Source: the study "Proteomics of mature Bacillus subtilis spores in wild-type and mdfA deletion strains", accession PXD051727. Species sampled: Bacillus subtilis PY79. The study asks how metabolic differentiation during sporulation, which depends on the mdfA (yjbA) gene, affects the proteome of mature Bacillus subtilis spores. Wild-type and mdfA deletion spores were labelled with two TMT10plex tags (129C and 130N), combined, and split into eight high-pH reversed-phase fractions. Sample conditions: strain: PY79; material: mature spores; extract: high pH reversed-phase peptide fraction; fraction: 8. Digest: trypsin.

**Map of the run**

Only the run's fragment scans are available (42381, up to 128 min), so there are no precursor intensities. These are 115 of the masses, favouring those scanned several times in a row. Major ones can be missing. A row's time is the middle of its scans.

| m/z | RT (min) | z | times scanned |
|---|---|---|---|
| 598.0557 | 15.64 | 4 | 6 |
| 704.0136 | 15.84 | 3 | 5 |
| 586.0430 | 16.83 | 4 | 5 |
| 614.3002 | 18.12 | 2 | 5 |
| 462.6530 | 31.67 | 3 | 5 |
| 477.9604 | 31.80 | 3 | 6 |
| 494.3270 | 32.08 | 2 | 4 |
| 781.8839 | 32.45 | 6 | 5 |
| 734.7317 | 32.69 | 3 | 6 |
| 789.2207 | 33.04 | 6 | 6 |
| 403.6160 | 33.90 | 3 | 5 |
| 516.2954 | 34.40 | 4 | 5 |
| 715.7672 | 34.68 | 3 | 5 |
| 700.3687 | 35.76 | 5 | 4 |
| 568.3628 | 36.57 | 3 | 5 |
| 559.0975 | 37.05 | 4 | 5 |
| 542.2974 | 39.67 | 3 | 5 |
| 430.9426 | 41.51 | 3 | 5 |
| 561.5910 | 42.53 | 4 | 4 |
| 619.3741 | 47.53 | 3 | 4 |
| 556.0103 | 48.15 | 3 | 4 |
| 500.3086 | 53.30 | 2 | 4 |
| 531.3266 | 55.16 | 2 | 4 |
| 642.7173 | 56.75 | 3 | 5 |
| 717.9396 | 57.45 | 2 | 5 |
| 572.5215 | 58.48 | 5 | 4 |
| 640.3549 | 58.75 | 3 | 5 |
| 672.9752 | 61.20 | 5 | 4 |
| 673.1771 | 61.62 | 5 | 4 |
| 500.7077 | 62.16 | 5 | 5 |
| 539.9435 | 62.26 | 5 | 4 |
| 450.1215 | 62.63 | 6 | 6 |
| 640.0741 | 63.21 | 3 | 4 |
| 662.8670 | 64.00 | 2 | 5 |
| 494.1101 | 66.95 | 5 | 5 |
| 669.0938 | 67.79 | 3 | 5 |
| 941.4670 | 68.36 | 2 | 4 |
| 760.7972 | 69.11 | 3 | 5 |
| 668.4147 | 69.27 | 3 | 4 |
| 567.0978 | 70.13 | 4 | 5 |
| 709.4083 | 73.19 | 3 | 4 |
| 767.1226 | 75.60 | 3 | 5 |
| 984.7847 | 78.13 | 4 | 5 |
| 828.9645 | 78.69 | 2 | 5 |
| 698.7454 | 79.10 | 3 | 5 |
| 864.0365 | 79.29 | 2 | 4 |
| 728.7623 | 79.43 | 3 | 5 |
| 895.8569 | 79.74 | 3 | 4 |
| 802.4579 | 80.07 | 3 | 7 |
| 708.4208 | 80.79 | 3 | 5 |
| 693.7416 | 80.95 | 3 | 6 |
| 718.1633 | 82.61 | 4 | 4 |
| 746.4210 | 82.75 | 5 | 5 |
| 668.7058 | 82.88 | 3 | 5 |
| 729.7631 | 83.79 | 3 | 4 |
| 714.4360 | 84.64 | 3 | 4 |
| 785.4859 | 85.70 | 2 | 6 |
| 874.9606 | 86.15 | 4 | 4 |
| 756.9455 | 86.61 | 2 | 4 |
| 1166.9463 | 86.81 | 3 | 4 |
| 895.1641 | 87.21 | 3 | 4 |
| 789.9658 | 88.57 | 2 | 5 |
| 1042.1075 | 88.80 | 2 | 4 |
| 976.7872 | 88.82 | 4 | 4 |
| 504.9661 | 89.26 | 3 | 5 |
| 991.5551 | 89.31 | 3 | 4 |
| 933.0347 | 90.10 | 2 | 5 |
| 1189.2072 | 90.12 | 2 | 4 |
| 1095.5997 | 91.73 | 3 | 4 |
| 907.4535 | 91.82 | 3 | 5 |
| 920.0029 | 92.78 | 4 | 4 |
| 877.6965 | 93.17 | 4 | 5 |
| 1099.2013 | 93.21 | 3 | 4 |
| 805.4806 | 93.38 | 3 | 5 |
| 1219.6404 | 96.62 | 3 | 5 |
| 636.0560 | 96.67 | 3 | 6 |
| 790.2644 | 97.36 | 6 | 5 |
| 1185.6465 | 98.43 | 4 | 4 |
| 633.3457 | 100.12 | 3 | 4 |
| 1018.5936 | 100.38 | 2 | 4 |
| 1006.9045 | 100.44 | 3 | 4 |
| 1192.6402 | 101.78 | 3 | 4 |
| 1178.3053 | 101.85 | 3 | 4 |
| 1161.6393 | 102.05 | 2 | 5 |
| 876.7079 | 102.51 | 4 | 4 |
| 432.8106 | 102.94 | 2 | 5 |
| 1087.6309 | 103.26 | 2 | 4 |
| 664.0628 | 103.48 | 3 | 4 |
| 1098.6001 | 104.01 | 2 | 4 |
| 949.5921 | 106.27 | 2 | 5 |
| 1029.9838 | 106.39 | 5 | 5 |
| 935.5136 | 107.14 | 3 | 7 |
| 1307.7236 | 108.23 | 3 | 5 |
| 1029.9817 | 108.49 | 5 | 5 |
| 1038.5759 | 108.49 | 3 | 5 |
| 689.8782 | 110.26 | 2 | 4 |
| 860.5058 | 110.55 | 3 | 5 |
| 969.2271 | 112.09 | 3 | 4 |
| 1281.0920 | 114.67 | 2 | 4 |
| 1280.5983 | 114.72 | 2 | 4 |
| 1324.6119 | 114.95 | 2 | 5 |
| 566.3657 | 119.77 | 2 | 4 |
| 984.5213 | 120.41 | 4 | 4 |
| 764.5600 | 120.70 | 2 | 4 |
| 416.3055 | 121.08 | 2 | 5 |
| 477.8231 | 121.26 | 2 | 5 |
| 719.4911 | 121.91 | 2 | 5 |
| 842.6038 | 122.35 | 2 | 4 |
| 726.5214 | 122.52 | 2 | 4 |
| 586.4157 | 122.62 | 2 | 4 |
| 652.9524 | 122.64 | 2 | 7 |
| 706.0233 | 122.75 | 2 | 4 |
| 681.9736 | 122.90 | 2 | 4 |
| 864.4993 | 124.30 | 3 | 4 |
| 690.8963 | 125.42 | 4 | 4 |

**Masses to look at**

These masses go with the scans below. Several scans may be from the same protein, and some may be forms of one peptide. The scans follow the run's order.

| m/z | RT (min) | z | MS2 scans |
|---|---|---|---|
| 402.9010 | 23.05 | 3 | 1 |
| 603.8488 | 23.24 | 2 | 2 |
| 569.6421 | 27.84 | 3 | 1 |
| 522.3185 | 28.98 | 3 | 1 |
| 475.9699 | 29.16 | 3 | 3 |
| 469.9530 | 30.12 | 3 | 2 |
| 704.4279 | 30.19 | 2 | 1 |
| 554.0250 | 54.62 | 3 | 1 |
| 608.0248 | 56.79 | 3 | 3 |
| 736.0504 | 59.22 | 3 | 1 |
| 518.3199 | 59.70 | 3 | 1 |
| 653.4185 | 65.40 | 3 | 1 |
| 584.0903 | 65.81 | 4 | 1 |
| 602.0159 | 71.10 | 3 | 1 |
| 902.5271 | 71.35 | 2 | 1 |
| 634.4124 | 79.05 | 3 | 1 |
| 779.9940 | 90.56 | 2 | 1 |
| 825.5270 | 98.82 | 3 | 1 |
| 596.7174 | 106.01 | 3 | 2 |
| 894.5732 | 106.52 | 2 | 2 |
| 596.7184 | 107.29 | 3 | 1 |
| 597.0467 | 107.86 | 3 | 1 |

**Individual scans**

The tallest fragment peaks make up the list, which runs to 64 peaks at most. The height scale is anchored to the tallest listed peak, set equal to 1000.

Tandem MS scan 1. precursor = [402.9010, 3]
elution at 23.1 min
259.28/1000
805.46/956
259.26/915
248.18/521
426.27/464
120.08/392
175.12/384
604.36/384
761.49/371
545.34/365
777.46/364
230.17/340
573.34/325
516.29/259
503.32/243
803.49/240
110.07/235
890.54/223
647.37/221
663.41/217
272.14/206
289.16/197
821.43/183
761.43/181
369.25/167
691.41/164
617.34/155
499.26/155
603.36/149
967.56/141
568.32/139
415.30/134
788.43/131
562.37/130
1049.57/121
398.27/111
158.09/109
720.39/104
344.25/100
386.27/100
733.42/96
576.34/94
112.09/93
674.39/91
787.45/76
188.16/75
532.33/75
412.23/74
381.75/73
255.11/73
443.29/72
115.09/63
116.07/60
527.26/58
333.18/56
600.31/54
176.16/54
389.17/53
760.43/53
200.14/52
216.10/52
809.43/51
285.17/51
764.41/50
Ions assigned:
* 175.12 = y1 +R
* 289.16 = y2 +N
* 516.29 = y4 +NI
* 617.34 = y5 +T
* 764.41 = y6 +F
* 821.43 = y7 +G
* 386.27 = b1 +(tmt)-R
* 443.29 = b2 +G
* 691.41 = b4 +FT
* 805.46 = b5 +N
* 158.09 = y1-NH3
* 272.14 = y2-NH3
* 499.26 = y4-NH3
* 600.31 = y5-NH3
* 426.27 = b2-NH3
* 573.34 = b3-NH3
* 674.39 = b4-NH3
* 787.45 = b5-H2O
* 788.43 = b5-NH3
* 415.30 = a2
* 562.37 = a3
* 663.41 = a4
* 777.46 = a5
* 112.09 = immonium R-NH3
* 120.08 = immonium F
* 230.17 = intact tag
Suggested sequence: (tmt)-RGFTNINR
Conf.: 0.99

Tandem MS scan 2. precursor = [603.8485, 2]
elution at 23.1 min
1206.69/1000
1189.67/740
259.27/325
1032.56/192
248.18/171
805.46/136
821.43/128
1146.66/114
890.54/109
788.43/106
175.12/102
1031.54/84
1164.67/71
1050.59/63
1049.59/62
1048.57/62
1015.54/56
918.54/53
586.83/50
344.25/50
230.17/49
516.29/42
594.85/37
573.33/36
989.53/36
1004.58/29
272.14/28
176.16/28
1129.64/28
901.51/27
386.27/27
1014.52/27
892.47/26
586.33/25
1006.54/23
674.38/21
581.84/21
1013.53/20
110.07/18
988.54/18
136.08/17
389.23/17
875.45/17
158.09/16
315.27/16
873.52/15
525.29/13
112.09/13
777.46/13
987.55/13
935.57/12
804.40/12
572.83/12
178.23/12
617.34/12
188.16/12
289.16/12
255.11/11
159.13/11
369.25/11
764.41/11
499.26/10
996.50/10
The same neutral mass as scan 1, at another charge and at about the same time. The peaks in common include scan 1's b1, b5, y1, y2, y5, y6 and y7.
Ions assigned:
* 175.12 = y1 +R
* 289.16 = y2 +N
* 617.34 = y5 +TNI
* 764.41 = y6 +F
* 821.43 = y7 +G
* 386.27 = b1 +(tmt)-R
* 805.46 = b5
* 918.54 = b6 +I
* 158.09 = y1-NH3
* 272.14 = y2-NH3
* 499.26 = y4-NH3
* 804.40 = y7-NH3
* 573.33 = b3-NH3
* 674.38 = b4-NH3
* 788.43 = b5-NH3
* 901.51 = b6-NH3
* 777.46 = a5
* 890.54 = a6
* 594.85 = prec-H2O++
* 1206.69 = prec
* 112.09 = immonium R-NH3
* 230.17 = intact tag
Suggested sequence: (tmt)-RGFTNINR
Conf.: 0.99

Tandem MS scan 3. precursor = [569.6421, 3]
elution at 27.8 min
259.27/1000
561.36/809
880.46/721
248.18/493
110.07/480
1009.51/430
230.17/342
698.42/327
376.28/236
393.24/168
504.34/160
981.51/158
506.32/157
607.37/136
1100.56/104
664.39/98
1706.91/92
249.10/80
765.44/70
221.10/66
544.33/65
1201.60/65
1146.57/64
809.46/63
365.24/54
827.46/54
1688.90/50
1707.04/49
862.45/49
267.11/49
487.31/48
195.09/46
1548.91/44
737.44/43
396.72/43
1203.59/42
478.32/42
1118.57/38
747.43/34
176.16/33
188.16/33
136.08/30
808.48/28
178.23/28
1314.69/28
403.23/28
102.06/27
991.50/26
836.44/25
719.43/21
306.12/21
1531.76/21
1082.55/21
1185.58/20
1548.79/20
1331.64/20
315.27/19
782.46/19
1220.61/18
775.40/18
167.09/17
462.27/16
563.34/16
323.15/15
Ions assigned:
* 376.28 = y1 +K(tmt)
* 504.34 = y2 +Q
* 561.36 = y3 +G
* 698.42 = y4 +H
* 827.46 = y5 +E
* 1100.56 = y8 +GTD
* 1201.60 = y9 +T
* 1314.69 = y10 +L
* 393.24 = b1 +(tmt)-Y
* 506.32 = b2 +L
* 607.37 = b3 +T
* 664.39 = b4 +G
* 765.44 = b5 +T
* 880.46 = b6 +D
* 1009.51 = b7 +E
* 1146.57 = b8 +H
* 1203.59 = b9 +G
* 1331.64 = b10 +Q
* 487.31 = y2-NH3
* 544.33 = y3-NH3
* 1082.55 = y8-H2O
* 747.43 = b5-H2O
* 862.45 = b6-H2O
* 991.50 = b7-H2O
* 1185.58 = b9-H2O
* 365.24 = a1
* 478.32 = a2
* 737.44 = a5
* 981.51 = a7
* 1118.57 = a8
* 1706.91 = prec
* 167.09 = int HG-CO
* 195.09 = int HG
* 249.10 = int EH-H2O
* 267.11 = int EH
* 323.15 = int HGQ
* 102.06 = immonium E
* 110.07 = immonium H
* 136.08 = immonium Y
* 230.17 = intact tag
Suggested sequence: (tmt)-YLTGTDEHGQK(tmt)
Conf.: 0.99

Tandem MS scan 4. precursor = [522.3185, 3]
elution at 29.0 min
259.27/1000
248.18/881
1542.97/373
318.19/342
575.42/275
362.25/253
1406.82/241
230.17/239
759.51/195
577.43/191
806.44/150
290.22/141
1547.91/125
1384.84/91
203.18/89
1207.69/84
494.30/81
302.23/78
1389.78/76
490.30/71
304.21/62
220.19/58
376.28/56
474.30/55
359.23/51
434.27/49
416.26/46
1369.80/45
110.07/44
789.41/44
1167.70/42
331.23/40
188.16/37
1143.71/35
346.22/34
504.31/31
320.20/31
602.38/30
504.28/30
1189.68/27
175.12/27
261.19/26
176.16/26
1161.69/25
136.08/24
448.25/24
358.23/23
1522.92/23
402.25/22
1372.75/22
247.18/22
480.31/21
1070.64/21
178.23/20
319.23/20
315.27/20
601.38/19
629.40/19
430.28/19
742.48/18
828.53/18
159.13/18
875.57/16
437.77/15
Ions assigned:
* 376.28 = y1 +K(tmt)
* 759.51 = y4 +INR
* 437.77 = y5++ +N(deam)
* 806.44 = b5
* 629.40 = y3-NH3
* 742.48 = y4-NH3
* 789.41 = b5-NH3
* 230.17 = intact tag
Suggested sequence: (tmt)-RGFTN(deam)INRK(tmt)
Conf.: 0.50
Alternative assignments: anything else [0.50]

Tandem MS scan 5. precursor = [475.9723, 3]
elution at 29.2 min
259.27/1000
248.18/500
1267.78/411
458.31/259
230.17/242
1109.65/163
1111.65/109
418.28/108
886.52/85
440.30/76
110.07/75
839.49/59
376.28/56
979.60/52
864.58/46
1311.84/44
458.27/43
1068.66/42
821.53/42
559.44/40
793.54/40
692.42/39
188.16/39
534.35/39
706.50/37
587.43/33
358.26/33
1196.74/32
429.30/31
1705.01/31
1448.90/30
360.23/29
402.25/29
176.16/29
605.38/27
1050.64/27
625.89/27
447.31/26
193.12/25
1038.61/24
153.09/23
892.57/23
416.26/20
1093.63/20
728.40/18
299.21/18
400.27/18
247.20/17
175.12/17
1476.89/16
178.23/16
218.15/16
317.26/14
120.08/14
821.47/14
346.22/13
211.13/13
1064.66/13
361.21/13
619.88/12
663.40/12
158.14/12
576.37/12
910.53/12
Ions assigned:
* 376.28 = y1 +K(tmt)
* 447.31 = y2 +A
* 534.35 = y3 +S
* 605.38 = y4 +A
* 692.42 = y5 +S
* 839.49 = y6 +F
* 587.43 = b1 +(tmt)-K(tmt)
* 821.53 = b3 +FS
* 892.57 = b4 +A
* 979.60 = b5 +S
* 1050.64 = b6 +A
* 429.30 = y2-H2O
* 821.47 = y6-H2O
* 559.44 = a1
* 706.50 = a2
* 793.54 = a3
* 864.58 = a4
* 120.08 = immonium F
* 230.17 = intact tag
Suggested sequence: (tmt)-K(tmt)FSASAK(tmt)
Conf.: 0.90

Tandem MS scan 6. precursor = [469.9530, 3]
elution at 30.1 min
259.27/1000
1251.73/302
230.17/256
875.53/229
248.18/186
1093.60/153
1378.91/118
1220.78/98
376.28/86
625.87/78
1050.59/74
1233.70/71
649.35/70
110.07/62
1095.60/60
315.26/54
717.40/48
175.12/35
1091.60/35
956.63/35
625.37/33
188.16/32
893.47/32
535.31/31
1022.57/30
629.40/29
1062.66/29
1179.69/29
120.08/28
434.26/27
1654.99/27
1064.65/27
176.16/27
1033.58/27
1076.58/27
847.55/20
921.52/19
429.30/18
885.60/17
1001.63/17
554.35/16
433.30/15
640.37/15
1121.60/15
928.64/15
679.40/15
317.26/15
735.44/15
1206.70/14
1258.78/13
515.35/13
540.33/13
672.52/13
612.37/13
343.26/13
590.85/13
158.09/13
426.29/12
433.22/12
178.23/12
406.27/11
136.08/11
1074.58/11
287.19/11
Ions assigned:
* 376.28 = y1 +K(tmt)
* 287.19 = b1 +(tmt)-G
* 434.26 = b2 +F
* 535.31 = b3 +T
* 649.35 = b4 +N
* 515.35 = y2-NH3
* 629.40 = y3-NH3
* 406.27 = a2
* 120.08 = immonium F
* 230.17 = intact tag
Suggested sequence: (tmt)-GFTNINRK(tmt)
Conf.: 0.90

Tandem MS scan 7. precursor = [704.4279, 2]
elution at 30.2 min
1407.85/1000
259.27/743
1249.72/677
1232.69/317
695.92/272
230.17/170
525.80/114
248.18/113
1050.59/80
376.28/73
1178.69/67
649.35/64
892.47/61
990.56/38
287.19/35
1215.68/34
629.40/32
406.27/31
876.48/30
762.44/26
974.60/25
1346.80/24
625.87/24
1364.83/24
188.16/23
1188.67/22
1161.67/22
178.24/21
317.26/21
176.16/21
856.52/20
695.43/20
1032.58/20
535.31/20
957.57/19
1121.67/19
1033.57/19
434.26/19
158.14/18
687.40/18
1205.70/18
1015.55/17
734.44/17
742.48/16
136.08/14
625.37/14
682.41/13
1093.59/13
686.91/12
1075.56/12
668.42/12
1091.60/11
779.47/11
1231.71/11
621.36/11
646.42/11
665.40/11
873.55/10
Same neutral mass as scan 6, in a different charge state and at about the same time. Recurring here: scan 6's b1, b2, b3, b4 and y1.
Ions assigned:
* 376.28 = y1 +K(tmt)
* 646.42 = y3 +NR
* 873.55 = y5 +NI
* 974.60 = y6 +T
* 1121.67 = y7 +F
* 287.19 = b1 +(tmt)-G
* 434.26 = b2 +F
* 535.31 = b3 +T
* 649.35 = b4 +N
* 762.44 = b5 +I
* 876.48 = b6 +N
* 1032.58 = b7 +R
* 629.40 = y3-NH3
* 742.48 = y4-NH3
* 856.52 = y5-NH3
* 957.57 = y6-NH3
* 1015.55 = b7-NH3
* 406.27 = a2
* 621.36 = a4
* 734.44 = a5
* 695.43 = prec-H2O++
* 695.92 = prec-NH3++
* 1407.85 = prec
* 230.17 = intact tag
Suggested sequence: (tmt)-GFTNINRK(tmt)
Conf.: 0.99

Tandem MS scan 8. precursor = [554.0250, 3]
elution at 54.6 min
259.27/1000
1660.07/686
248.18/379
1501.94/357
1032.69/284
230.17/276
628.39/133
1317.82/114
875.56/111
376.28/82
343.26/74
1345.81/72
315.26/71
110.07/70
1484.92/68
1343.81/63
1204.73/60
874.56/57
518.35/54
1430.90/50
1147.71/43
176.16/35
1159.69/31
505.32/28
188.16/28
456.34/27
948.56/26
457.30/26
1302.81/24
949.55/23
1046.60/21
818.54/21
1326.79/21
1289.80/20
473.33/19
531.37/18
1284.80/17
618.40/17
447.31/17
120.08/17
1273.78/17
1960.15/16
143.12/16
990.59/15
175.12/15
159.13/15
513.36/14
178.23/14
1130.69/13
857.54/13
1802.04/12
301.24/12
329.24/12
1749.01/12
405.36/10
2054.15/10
Ions assigned:
* 376.28 = y1 +K(tmt)
* 505.32 = y2 +E
* 618.40 = y3 +L
* 1032.69 = y5 +GK(tmt)
* 1147.71 = y6 +N(deam)
* 1204.73 = y7 +G
* 1317.82 = y8 +L
* 343.26 = b1 +(tmt)-I
* 456.34 = b2 +L
* 513.36 = b3 +G
* 628.39 = b4 +N(deam)
* 1284.80 = b8
* 1130.69 = y6-NH3
* 315.26 = a1
* 1660.07 = prec
* 230.17 = intact tag
Suggested sequence: (tmt)-ILGN(deam)GK(tmt)LEK(tmt)
Conf.: 0.99

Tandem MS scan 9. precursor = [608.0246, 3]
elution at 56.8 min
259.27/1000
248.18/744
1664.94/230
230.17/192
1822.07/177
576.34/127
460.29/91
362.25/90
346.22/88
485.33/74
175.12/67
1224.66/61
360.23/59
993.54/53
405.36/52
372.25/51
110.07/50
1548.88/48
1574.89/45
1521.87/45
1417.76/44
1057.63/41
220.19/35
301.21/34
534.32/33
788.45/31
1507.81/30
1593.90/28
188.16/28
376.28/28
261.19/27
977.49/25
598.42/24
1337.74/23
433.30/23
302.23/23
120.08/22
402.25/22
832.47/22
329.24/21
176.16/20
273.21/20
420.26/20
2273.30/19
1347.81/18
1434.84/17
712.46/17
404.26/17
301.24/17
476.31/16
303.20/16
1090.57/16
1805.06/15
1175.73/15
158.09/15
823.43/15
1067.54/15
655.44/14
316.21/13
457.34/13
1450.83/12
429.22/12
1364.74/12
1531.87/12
Ions assigned: none
Suggested sequence: unassigned

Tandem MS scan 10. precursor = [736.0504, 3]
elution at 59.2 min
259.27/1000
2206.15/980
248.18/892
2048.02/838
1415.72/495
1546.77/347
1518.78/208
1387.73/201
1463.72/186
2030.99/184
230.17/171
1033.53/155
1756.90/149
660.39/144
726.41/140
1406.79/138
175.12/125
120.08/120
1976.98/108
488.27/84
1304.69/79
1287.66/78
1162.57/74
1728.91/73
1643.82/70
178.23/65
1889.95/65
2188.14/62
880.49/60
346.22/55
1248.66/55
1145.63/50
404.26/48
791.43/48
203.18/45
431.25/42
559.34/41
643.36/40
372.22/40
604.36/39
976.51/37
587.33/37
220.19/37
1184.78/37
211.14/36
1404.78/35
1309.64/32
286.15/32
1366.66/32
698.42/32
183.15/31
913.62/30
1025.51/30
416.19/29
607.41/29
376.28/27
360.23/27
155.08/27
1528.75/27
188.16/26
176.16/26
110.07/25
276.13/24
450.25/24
Ions assigned:
* 175.12 = y1 +R
* 450.25 = y3 +FQ
* 660.39 = y5 +PL
* 791.43 = y6 +M
* 976.51 = y8 +GQ
* 1033.53 = y9 +G
* 1162.57 = y10 +E
* 1309.64 = y11 +F
* 1366.66 = y12 +G
* 1463.72 = y13 +P
* 1889.95 = y18
* 431.25 = b3 +(tmt)-SGG
* 488.27 = b4 +G
* 372.22 = b6++ +VR
* 1287.66 = b12
* 1415.72 = b13 +Q
* 1546.77 = b14 +M
* 1643.82 = b15 +P
* 1756.90 = b16 +L
* 286.15 = y2-NH3
* 643.36 = y5-NH3
* 726.41 = b6-NH3
* 880.49 = b8-NH3
* 1528.75 = b14-H2O
* 1387.73 = a13
* 1518.78 = a14
* 1728.91 = a16
* 2206.15 = prec
* 120.08 = immonium F
* 230.17 = intact tag
Suggested sequence: (tmt)-SGGGVRPGFEGGQMPLFQR
Conf.: 0.99

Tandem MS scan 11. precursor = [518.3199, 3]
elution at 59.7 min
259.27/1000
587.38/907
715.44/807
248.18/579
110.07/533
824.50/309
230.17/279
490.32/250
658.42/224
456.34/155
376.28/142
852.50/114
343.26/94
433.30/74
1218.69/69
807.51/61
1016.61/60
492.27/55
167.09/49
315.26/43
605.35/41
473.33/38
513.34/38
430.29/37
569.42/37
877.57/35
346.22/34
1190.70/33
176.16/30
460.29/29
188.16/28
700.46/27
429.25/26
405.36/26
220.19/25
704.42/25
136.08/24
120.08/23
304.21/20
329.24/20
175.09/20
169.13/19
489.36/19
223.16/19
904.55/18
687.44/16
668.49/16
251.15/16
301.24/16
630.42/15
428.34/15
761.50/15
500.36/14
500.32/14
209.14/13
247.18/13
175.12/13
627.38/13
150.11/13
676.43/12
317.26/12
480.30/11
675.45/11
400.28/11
Ions assigned:
* 376.28 = y1 +K(tmt)
* 433.30 = y2 +G
* 490.32 = y3 +G
* 700.46 = y5 +LP
* 605.35 = y10++
* 343.26 = b1 +(tmt)-L
* 456.34 = b2 +L
* 587.38 = b3 +M
* 658.42 = b4 +A
* 715.44 = b5 +G
* 852.50 = b6 +H
* 315.26 = a1
* 428.34 = a2
* 630.42 = a4
* 687.44 = a5
* 824.50 = a6
* 223.16 = int HL-CO
* 251.15 = int HL
* 110.07 = immonium H
* 230.17 = intact tag
Suggested sequence: (tmt)-LLMAGHLPGGK(tmt) picked at isotope +1
Conf.: 0.99

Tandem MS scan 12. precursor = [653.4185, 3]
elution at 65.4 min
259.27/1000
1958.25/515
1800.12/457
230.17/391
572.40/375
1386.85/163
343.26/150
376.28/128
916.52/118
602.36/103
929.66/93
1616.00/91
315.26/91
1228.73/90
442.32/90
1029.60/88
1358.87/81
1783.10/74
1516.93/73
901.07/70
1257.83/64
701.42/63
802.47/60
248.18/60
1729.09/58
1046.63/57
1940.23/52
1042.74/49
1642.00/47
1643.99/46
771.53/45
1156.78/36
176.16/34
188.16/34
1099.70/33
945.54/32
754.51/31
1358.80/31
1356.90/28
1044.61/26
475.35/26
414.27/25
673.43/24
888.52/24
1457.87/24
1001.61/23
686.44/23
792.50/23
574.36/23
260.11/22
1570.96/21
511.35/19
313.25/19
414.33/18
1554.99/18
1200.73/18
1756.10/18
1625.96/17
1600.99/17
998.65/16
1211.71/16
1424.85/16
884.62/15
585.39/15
Ions assigned:
* 376.28 = y1 +K(tmt)
* 475.35 = y2 +V
* 572.40 = y3 +P
* 929.66 = y4 +K(tmt)
* 1042.74 = y5 +L
* 1156.78 = y6 +N
* 1257.83 = y7 +T
* 1356.90 = y8 +V
* 1516.93 = y9 +C(cam)
* 1616.00 = y10 +V
* 343.26 = b1 +(tmt)-L
* 442.32 = b2 +V
* 602.36 = b3 +C(cam)
* 701.42 = b4 +V
* 802.47 = b5 +T
* 916.52 = b6 +N
* 1029.60 = b7 +L
* 1386.85 = b8 +K(tmt)
* 315.26 = a1
* 414.33 = a2
* 574.36 = a3
* 673.43 = a4
* 888.52 = a6
* 1001.61 = a7
* 1358.87 = a8
* 1958.25 = prec
* 585.39 = int NLK(tmt)
* 686.44 = int TNLK(tmt)
* 230.17 = intact tag
Suggested sequence: (tmt)-LVC(cam)VTNLK(tmt)PVK(tmt)
Conf.: 0.99

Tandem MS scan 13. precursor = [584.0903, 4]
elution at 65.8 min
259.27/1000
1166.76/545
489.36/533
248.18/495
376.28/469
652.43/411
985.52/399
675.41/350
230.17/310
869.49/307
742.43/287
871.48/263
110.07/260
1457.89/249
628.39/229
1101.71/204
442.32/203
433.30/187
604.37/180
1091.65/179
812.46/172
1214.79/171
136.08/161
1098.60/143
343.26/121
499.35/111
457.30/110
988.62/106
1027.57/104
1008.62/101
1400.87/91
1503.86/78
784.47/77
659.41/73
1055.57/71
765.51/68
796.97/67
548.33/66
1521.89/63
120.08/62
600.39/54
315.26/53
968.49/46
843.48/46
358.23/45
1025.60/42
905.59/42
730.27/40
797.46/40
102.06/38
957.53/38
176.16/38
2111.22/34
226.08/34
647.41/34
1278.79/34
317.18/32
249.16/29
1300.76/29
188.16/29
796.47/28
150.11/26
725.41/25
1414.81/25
Ions assigned:
* 376.28 = y1 +K(tmt)
* 433.30 = y2 +G
* 548.33 = y3 +D
* 905.59 = y4 +K(tmt)
* 1278.79 = y7 +LLM(ox)
* 1521.89 = y9 +GW
* 358.23 = b1 +(tmt)-Q
* 457.30 = b2 +V
* 604.37 = b3 +F
* 675.41 = b4 +A
* 812.46 = b5 +H
* 869.49 = b6 +G
* 1055.57 = b7 +W
* 988.62 = y5-CH4SO
* 1101.71 = y6-CH4SO
* 1214.79 = y7-CH4SO
* 1400.87 = y8-CH4SO
* 1457.89 = y9-CH4SO
* 647.41 = a4
* 784.47 = a5
* 1027.57 = a7
* 110.07 = immonium H
* 120.08 = immonium F
* 230.17 = intact tag
Suggested sequence: (tmt)-QVFAHGWLLM(ox)K(tmt)DGK(tmt)
Conf.: 0.99

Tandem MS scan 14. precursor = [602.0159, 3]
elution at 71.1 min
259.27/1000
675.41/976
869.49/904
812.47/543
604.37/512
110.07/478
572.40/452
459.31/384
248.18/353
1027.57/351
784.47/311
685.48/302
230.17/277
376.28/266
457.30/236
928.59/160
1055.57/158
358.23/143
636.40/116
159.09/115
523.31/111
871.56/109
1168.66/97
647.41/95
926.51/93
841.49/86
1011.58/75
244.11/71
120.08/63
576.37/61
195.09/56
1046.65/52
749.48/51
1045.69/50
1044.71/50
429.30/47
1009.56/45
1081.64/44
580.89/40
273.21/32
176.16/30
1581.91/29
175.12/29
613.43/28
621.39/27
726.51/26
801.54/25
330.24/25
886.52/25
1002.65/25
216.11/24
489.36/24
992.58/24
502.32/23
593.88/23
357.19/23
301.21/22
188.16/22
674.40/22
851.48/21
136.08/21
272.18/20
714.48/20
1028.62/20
Against scan 13, the neutral mass is about 529.31 Da lighter. Recurring here: scan 13's b1, b2, b3, b4, b5, b6, b7 and y1. Moved by the same mass: scan 13's y7 to 749.48 (y4 here), y9 to 992.58 (y6 here).
Ions assigned:
* 376.28 = y1 +K(tmt)
* 523.31 = y2 +M(ox)
* 636.40 = y3 +L
* 749.48 = y4 +L
* 992.58 = y6 +GW
* 358.23 = b1 +(tmt)-Q
* 457.30 = b2 +V
* 604.37 = b3 +F
* 675.41 = b4 +A
* 812.47 = b5 +H
* 869.49 = b6 +G
* 1055.57 = b7 +W
* 1168.66 = b8 +L
* 459.31 = y2-CH4SO
* 572.40 = y3-CH4SO
* 685.48 = y4-CH4SO
* 871.56 = y5-CH4SO
* 928.59 = y6-CH4SO
* 851.48 = b6-H2O
* 330.24 = a1
* 429.30 = a2
* 576.37 = a3
* 647.41 = a4
* 784.47 = a5
* 841.49 = a6
* 1027.57 = a7
* 195.09 = int HG
* 216.11 = int GW-CO
* 244.11 = int GW
* 357.19 = int GWL
* 110.07 = immonium H
* 120.08 = immonium F
* 159.09 = immonium W
* 230.17 = intact tag
Suggested sequence: (tmt)-QVFAHGWLLM(ox)K(tmt)
Conf.: 0.99

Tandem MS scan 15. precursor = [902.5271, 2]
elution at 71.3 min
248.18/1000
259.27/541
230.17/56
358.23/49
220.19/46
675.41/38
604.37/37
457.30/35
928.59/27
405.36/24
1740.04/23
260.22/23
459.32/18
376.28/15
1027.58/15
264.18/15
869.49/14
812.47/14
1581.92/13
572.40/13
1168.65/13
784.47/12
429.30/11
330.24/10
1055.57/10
The same neutral mass as scan 14, at another charge and at about the same time. Shared peaks include scan 14's b2, b3, b4, b5, b6, b7, b8 and y1.
Ions assigned:
* 376.28 = y1 +K(tmt)
* 358.23 = b1 +(tmt)-Q
* 457.30 = b2 +V
* 604.37 = b3 +F
* 675.41 = b4 +A
* 812.47 = b5 +H
* 869.49 = b6 +G
* 1055.57 = b7 +W
* 1168.65 = b8 +L
* 459.32 = y2-CH4SO
* 572.40 = y3-CH4SO
* 928.59 = y6-CH4SO
* 330.24 = a1
* 429.30 = a2
* 784.47 = a5
* 1027.58 = a7
* 230.17 = intact tag
Suggested sequence: (tmt)-QVFAHGWLLM(ox)K(tmt)
Conf.: 0.90

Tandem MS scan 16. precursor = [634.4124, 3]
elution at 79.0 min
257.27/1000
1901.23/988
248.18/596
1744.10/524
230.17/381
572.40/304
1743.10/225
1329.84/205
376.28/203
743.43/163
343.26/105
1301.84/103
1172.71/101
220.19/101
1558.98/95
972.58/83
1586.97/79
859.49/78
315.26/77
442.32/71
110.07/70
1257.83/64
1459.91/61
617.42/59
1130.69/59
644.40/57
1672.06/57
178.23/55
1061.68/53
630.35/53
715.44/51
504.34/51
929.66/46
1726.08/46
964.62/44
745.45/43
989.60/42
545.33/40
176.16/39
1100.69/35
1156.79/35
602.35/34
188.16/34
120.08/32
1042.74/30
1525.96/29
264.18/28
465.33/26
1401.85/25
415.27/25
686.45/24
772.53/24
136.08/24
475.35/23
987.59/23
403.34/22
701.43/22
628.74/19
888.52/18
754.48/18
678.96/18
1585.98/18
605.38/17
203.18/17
Against scan 12, this peptide measures about 57.02 Da lighter. Shared peaks include scan 12's b2, y1, y2, y3, y4, y5, y6 and y7. Moved by the same mass: scan 12's b3 to 545.33, b4 to 644.40, b5 to 745.45, b6 to 859.49, b7 to 972.58.
Ions assigned:
* 376.28 = y1 +K(tmt)
* 475.35 = y2 +V
* 572.40 = y3 +P
* 929.66 = y4 +K(tmt)
* 465.33 = y4++
* 1042.74 = y5 +L
* 1156.79 = y6 +N
* 1257.83 = y7 +T
* 678.96 = y8++ +V
* 1459.91 = y9 +C
* 1558.98 = y10 +V
* 343.26 = b1 +(tmt)-L
* 442.32 = b2 +V
* 545.33 = b3 +C
* 644.40 = b4 +V
* 745.45 = b5 +T
* 859.49 = b6 +N
* 972.58 = b7 +L
* 1329.84 = b8 +K(tmt)
* 1525.96 = b10 +PV
* 754.48 = b10-H2O++
* 315.26 = a1
* 1301.84 = a8
* 628.74 = prec-NH3+++
* 1901.23 = prec
* 686.45 = int TNLK(tmt)
* 230.17 = intact tag
Suggested sequence: (tmt)-LVCVTNLK(tmt)PVK(tmt)
Conf.: 0.99

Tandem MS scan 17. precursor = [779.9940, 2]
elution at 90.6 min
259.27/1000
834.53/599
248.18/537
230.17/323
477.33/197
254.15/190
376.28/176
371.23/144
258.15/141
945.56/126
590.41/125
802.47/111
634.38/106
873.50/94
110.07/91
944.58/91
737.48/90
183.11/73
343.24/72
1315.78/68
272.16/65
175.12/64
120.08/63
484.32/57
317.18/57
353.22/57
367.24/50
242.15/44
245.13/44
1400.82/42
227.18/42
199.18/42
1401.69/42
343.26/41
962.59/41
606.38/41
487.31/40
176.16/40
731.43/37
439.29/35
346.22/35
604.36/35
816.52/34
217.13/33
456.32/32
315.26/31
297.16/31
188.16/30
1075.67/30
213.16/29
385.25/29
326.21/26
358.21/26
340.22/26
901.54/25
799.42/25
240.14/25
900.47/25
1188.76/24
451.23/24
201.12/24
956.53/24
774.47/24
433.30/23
Ions assigned:
* 376.28 = y1 +K(tmt)
* 477.33 = y2 +T
* 590.41 = y3 +L
* 737.48 = y4 +F
* 834.53 = y5 +P
* 962.59 = y6 +Q
* 1075.67 = y7 +L
* 1188.76 = y8 +L
* 201.12 = b2 +IS
* 272.16 = b3 +A
* 371.23 = b4 +V
* 484.32 = b5 +L
* 816.52 = y5-H2O
* 944.58 = y6-H2O
* 945.56 = y6-NH3
* 183.11 = b2-H2O
* 254.15 = b3-H2O
* 353.22 = b4-H2O
* 343.24 = a4
* 456.32 = a5
* 240.14 = int SAV-H2O
* 258.15 = int SAV
* 358.21 = int PFL
* 120.08 = immonium F
* 230.17 = intact tag
Suggested sequence: ISAVLLQPFLTK(tmt)
Conf.: 0.99

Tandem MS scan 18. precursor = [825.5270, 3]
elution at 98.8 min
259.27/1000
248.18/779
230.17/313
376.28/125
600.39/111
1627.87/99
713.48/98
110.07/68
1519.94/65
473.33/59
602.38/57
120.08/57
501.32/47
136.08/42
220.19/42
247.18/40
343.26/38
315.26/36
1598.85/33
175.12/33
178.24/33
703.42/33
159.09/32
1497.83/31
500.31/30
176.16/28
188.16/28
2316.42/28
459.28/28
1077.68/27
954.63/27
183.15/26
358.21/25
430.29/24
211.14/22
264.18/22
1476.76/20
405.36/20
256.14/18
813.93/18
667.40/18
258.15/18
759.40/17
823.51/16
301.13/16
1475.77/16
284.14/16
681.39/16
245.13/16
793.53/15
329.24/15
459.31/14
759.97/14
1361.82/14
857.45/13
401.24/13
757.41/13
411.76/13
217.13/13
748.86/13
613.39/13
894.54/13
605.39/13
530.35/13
Ions assigned:
* 376.28 = y1 +K(tmt)
* 602.38 = y3 +PE
* 703.42 = y4 +T
* 759.97 = y9++
* 343.26 = b1 +(tmt)-I
* 430.29 = b2 +S
* 501.32 = b3 +A
* 600.39 = b4 +V
* 713.48 = b5 +L
* 954.63 = b7 +LQ
* 315.26 = a1
* 473.33 = a3
* 120.08 = immonium F
* 230.17 = intact tag
Suggested sequence: (tmt)-ISAVLLQPFLTK(tmt)TPEK(tmt) picked at isotope +2
Conf.: 0.90

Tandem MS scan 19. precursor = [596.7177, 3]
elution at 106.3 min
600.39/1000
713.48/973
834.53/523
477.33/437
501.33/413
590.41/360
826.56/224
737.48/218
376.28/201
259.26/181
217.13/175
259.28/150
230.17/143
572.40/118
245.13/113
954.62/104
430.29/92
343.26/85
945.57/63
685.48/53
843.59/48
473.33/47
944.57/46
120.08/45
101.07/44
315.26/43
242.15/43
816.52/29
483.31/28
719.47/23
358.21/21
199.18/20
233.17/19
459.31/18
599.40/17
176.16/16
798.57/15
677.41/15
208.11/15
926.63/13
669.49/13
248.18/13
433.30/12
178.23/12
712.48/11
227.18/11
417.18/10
Relative to scan 17, this peptide measures about 229.16 Da heavier. Shared peaks include scan 17's y1, y2, y3, y4 and y5. Moved by the same mass: that scan's b2 to 430.29, b3 to 501.33, b4 to 600.39, b5 to 713.48.
Ions assigned:
* 376.28 = y1 +K(tmt)
* 477.33 = y2 +T
* 590.41 = y3 +L
* 737.48 = y4 +F
* 834.53 = y5 +P
* 343.26 = b1 +(tmt)-I
* 430.29 = b2 +S
* 501.33 = b3 +A
* 600.39 = b4 +V
* 713.48 = b5 +L
* 826.56 = b6 +L
* 954.62 = b7 +Q
* 459.31 = y2-H2O
* 572.40 = y3-H2O
* 719.47 = y4-H2O
* 816.52 = y5-H2O
* 944.57 = y6-H2O
* 945.57 = y6-NH3
* 483.31 = b3-H2O
* 315.26 = a1
* 473.33 = a3
* 685.48 = a5
* 798.57 = a6
* 926.63 = a7
* 199.18 = int LL-CO
* 217.13 = int PF-CO
* 227.18 = int LL
* 242.15 = int LQ
* 245.13 = int PF
* 358.21 = int PFL
* 101.07 = immonium Q
* 120.08 = immonium F
* 230.17 = intact tag
Suggested sequence: (tmt)-ISAVLLQPFLTK(tmt)
Conf.: 0.99

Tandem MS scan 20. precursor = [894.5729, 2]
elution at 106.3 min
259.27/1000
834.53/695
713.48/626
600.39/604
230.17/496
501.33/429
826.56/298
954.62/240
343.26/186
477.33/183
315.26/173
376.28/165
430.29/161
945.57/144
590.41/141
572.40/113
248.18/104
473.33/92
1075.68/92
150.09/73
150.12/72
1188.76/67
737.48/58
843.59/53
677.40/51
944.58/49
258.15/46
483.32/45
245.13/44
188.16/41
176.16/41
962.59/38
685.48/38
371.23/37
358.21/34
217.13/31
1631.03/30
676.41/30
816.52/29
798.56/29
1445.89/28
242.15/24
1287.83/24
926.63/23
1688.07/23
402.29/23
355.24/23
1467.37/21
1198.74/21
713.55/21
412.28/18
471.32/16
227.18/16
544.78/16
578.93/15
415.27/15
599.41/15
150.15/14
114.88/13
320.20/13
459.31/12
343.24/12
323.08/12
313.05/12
Same neutral mass as scan 19, in a different charge state and at about the same time. The peaks in common include that scan's b5, b6, b7, y1, y2, y3, y4 and y5.
Ions assigned:
* 376.28 = y1 +K(tmt)
* 477.33 = y2 +T
* 590.41 = y3 +L
* 737.48 = y4 +F
* 834.53 = y5 +P
* 962.59 = y6 +Q
* 1075.68 = y7 +L
* 1188.76 = y8 +L
* 1287.83 = y9 +V
* 1445.89 = y11 +SA
* 343.26 = b1 +(tmt)-I
* 430.29 = b2 +S
* 501.33 = b3 +A
* 600.39 = b4 +V
* 713.48 = b5 +L
* 826.56 = b6 +L
* 954.62 = b7 +Q
* 1198.74 = b9 +PF
* 459.31 = y2-H2O
* 572.40 = y3-H2O
* 816.52 = y5-H2O
* 944.58 = y6-H2O
* 945.57 = y6-NH3
* 412.28 = b2-H2O
* 483.32 = b3-H2O
* 315.26 = a1
* 402.29 = a2
* 473.33 = a3
* 685.48 = a5
* 798.56 = a6
* 926.63 = a7
* 217.13 = int PF-CO
* 227.18 = int LL
* 242.15 = int LQ
* 245.13 = int PF
* 258.15 = int SAV
* 355.24 = int LLQ
* 358.21 = int PFL
* 371.23 = int SAVL
* 230.17 = intact tag
Suggested sequence: (tmt)-ISAVLLQPFLTK(tmt)
Conf.: 0.99

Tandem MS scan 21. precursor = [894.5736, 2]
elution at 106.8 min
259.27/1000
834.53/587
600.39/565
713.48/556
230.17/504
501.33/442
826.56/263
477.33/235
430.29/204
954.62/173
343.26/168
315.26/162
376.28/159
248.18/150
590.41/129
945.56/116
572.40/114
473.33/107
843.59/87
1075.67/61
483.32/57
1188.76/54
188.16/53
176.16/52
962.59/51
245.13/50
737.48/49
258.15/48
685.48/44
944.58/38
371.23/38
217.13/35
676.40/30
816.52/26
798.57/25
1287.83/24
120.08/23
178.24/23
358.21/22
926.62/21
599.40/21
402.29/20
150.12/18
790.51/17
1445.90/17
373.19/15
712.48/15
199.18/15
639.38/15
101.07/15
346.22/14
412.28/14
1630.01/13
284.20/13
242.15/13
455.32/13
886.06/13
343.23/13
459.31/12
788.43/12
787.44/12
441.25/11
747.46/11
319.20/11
The same neutral mass as scan 19, in a different charge state. The peaks in common include scan 19's b5, b6, b7, y1, y2, y3, y4 and y5.
Ions assigned:
* 376.28 = y1 +K(tmt)
* 477.33 = y2 +T
* 590.41 = y3 +L
* 737.48 = y4 +F
* 834.53 = y5 +P
* 962.59 = y6 +Q
* 1075.67 = y7 +L
* 1188.76 = y8 +L
* 1287.83 = y9 +V
* 1445.90 = y11 +SA
* 343.26 = b1 +(tmt)-I
* 430.29 = b2 +S
* 501.33 = b3 +A
* 600.39 = b4 +V
* 713.48 = b5 +L
* 826.56 = b6 +L
* 954.62 = b7 +Q
* 459.31 = y2-H2O
* 572.40 = y3-H2O
* 816.52 = y5-H2O
* 944.58 = y6-H2O
* 945.56 = y6-NH3
* 412.28 = b2-H2O
* 483.32 = b3-H2O
* 315.26 = a1
* 402.29 = a2
* 473.33 = a3
* 685.48 = a5
* 798.57 = a6
* 926.62 = a7
* 886.06 = prec-NH3++
* 217.13 = int PF-CO
* 242.15 = int LQ
* 245.13 = int PF
* 258.15 = int SAV
* 284.20 = int AVL
* 358.21 = int PFL
* 371.23 = int SAVL
* 373.19 = int QPF
* 101.07 = immonium Q
* 120.08 = immonium F
* 230.17 = intact tag
Suggested sequence: (tmt)-ISAVLLQPFLTK(tmt)
Conf.: 0.99

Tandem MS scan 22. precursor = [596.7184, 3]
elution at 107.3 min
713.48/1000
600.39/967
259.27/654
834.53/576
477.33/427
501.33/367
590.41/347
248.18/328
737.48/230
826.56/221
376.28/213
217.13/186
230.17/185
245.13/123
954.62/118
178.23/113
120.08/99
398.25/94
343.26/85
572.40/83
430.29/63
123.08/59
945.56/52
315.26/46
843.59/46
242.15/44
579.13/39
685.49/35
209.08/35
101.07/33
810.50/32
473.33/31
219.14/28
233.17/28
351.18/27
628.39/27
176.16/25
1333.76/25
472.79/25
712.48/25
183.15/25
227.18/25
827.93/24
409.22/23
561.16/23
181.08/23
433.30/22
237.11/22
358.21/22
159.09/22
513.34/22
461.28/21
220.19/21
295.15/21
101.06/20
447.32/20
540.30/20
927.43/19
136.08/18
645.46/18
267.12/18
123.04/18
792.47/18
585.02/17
Same neutral mass as scan 21, in a different charge state. Recurring here: scan 21's b5, b6, b7, y1, y2, y3, y4 and y5.
Ions assigned:
* 376.28 = y1 +K(tmt)
* 477.33 = y2 +T
* 590.41 = y3 +L
* 737.48 = y4 +F
* 834.53 = y5 +P
* 343.26 = b1 +(tmt)-I
* 430.29 = b2 +S
* 501.33 = b3 +A
* 600.39 = b4 +V
* 713.48 = b5 +L
* 826.56 = b6 +L
* 954.62 = b7 +Q
* 572.40 = y3-H2O
* 945.56 = y6-NH3
* 472.79 = y6-H2O++
* 315.26 = a1
* 473.33 = a3
* 685.49 = a5
* 217.13 = int PF-CO
* 227.18 = int LL
* 242.15 = int LQ
* 245.13 = int PF
* 358.21 = int PFL
* 101.07 = immonium Q
* 120.08 = immonium F
* 230.17 = intact tag
Suggested sequence: (tmt)-ISAVLLQPFLTK(tmt)
Conf.: 0.99

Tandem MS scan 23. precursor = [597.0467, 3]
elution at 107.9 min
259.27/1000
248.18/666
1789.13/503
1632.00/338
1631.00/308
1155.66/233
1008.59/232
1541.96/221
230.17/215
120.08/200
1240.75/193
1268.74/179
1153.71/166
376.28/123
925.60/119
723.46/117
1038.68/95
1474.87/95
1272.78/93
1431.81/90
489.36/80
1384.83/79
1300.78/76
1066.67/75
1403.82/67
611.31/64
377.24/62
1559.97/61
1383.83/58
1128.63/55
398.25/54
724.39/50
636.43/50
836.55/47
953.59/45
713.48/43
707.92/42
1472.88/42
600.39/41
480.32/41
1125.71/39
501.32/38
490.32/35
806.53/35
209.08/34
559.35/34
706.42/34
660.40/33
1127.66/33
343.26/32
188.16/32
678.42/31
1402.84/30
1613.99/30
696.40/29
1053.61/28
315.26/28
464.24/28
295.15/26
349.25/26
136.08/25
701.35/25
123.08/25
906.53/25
Ions assigned:
* 376.28 = y1 +K(tmt)
* 489.36 = y2 +L
* 343.26 = b1 +(tmt)-L
* 1300.78 = b10
* 315.26 = a1
* 1272.78 = a10
* 1789.13 = prec
* 230.17 = intact tag
Suggested sequence: (tmt)-LTRMIRTAGALK(tmt)
Conf.: 0.30
Alternative assignments: (tmt)-ISAVLLQ(deam)PFLTK(tmt) [0.25]; (tmt)-ISAVLLQPFLTK(tmt) picked at isotope +1 [0.05]; anything else [0.40]

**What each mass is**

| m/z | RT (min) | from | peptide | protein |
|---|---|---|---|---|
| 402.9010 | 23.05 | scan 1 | (tmt)-RGFTNINR | rplO |
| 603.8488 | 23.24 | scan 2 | (tmt)-RGFTNINR | rplO |
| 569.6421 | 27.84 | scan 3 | (tmt)-YLTGTDEHGQK(tmt) | metG |
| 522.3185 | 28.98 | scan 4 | (tmt)-RGFTN(deam)INRK(tmt) (only a guess) | rplO, if the peptide is right |
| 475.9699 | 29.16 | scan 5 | (tmt)-K(tmt)FSASAK(tmt) | rplO |
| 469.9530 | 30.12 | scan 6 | (tmt)-GFTNINRK(tmt) | rplO |
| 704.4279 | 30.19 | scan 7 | (tmt)-GFTNINRK(tmt) | rplO |
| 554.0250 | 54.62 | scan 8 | (tmt)-ILGN(deam)GK(tmt)LEK(tmt) | rplO |
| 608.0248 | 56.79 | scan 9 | no label | - |
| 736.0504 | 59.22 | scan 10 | (tmt)-SGGGVRPGFEGGQMPLFQR | rplO |
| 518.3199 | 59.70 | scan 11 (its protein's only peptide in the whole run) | (tmt)-LLMAGHLPGGK(tmt) picked at isotope +1 | yojF (rests on one peptide) |
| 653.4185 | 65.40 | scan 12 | (tmt)-LVC(cam)VTNLK(tmt)PVK(tmt) | metG |
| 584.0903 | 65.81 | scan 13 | (tmt)-QVFAHGWLLM(ox)K(tmt)DGK(tmt) | metG |
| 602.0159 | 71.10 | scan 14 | (tmt)-QVFAHGWLLM(ox)K(tmt) | metG |
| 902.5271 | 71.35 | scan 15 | (tmt)-QVFAHGWLLM(ox)K(tmt) | metG |
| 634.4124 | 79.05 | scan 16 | (tmt)-LVCVTNLK(tmt)PVK(tmt) | metG |
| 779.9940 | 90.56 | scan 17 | ISAVLLQPFLTK(tmt) | metG |
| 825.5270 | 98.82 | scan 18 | (tmt)-ISAVLLQPFLTK(tmt)TPEK(tmt) picked at isotope +2 | metG |
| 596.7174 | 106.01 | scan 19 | (tmt)-ISAVLLQPFLTK(tmt) | metG |
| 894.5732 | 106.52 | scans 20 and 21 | (tmt)-ISAVLLQPFLTK(tmt) | metG |
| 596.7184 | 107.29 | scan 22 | (tmt)-ISAVLLQPFLTK(tmt) | metG |
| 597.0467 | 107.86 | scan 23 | (tmt)-LTRMIRTAGALK(tmt) (only a guess) | - |

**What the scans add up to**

- Scans 1, 2, 5, 6, 7, 8 and 10: 5 peptides of Large ribosomal subunit protein uL15 (rplO, P19946). These scans cover residues 42-60, 64-72, 111-119 and 127-133 of its 146 residues. Scan 4 may belong here too.
- Scans 3, 12, 13, 14, 15, 16, 17, 18, 19, 20, 21 and 22: 6 peptides of Methionine--tRNA ligase (metG, P37465). These scans cover residues 48-58, 298-311, 469-484 and 619-629 of its 664 residues.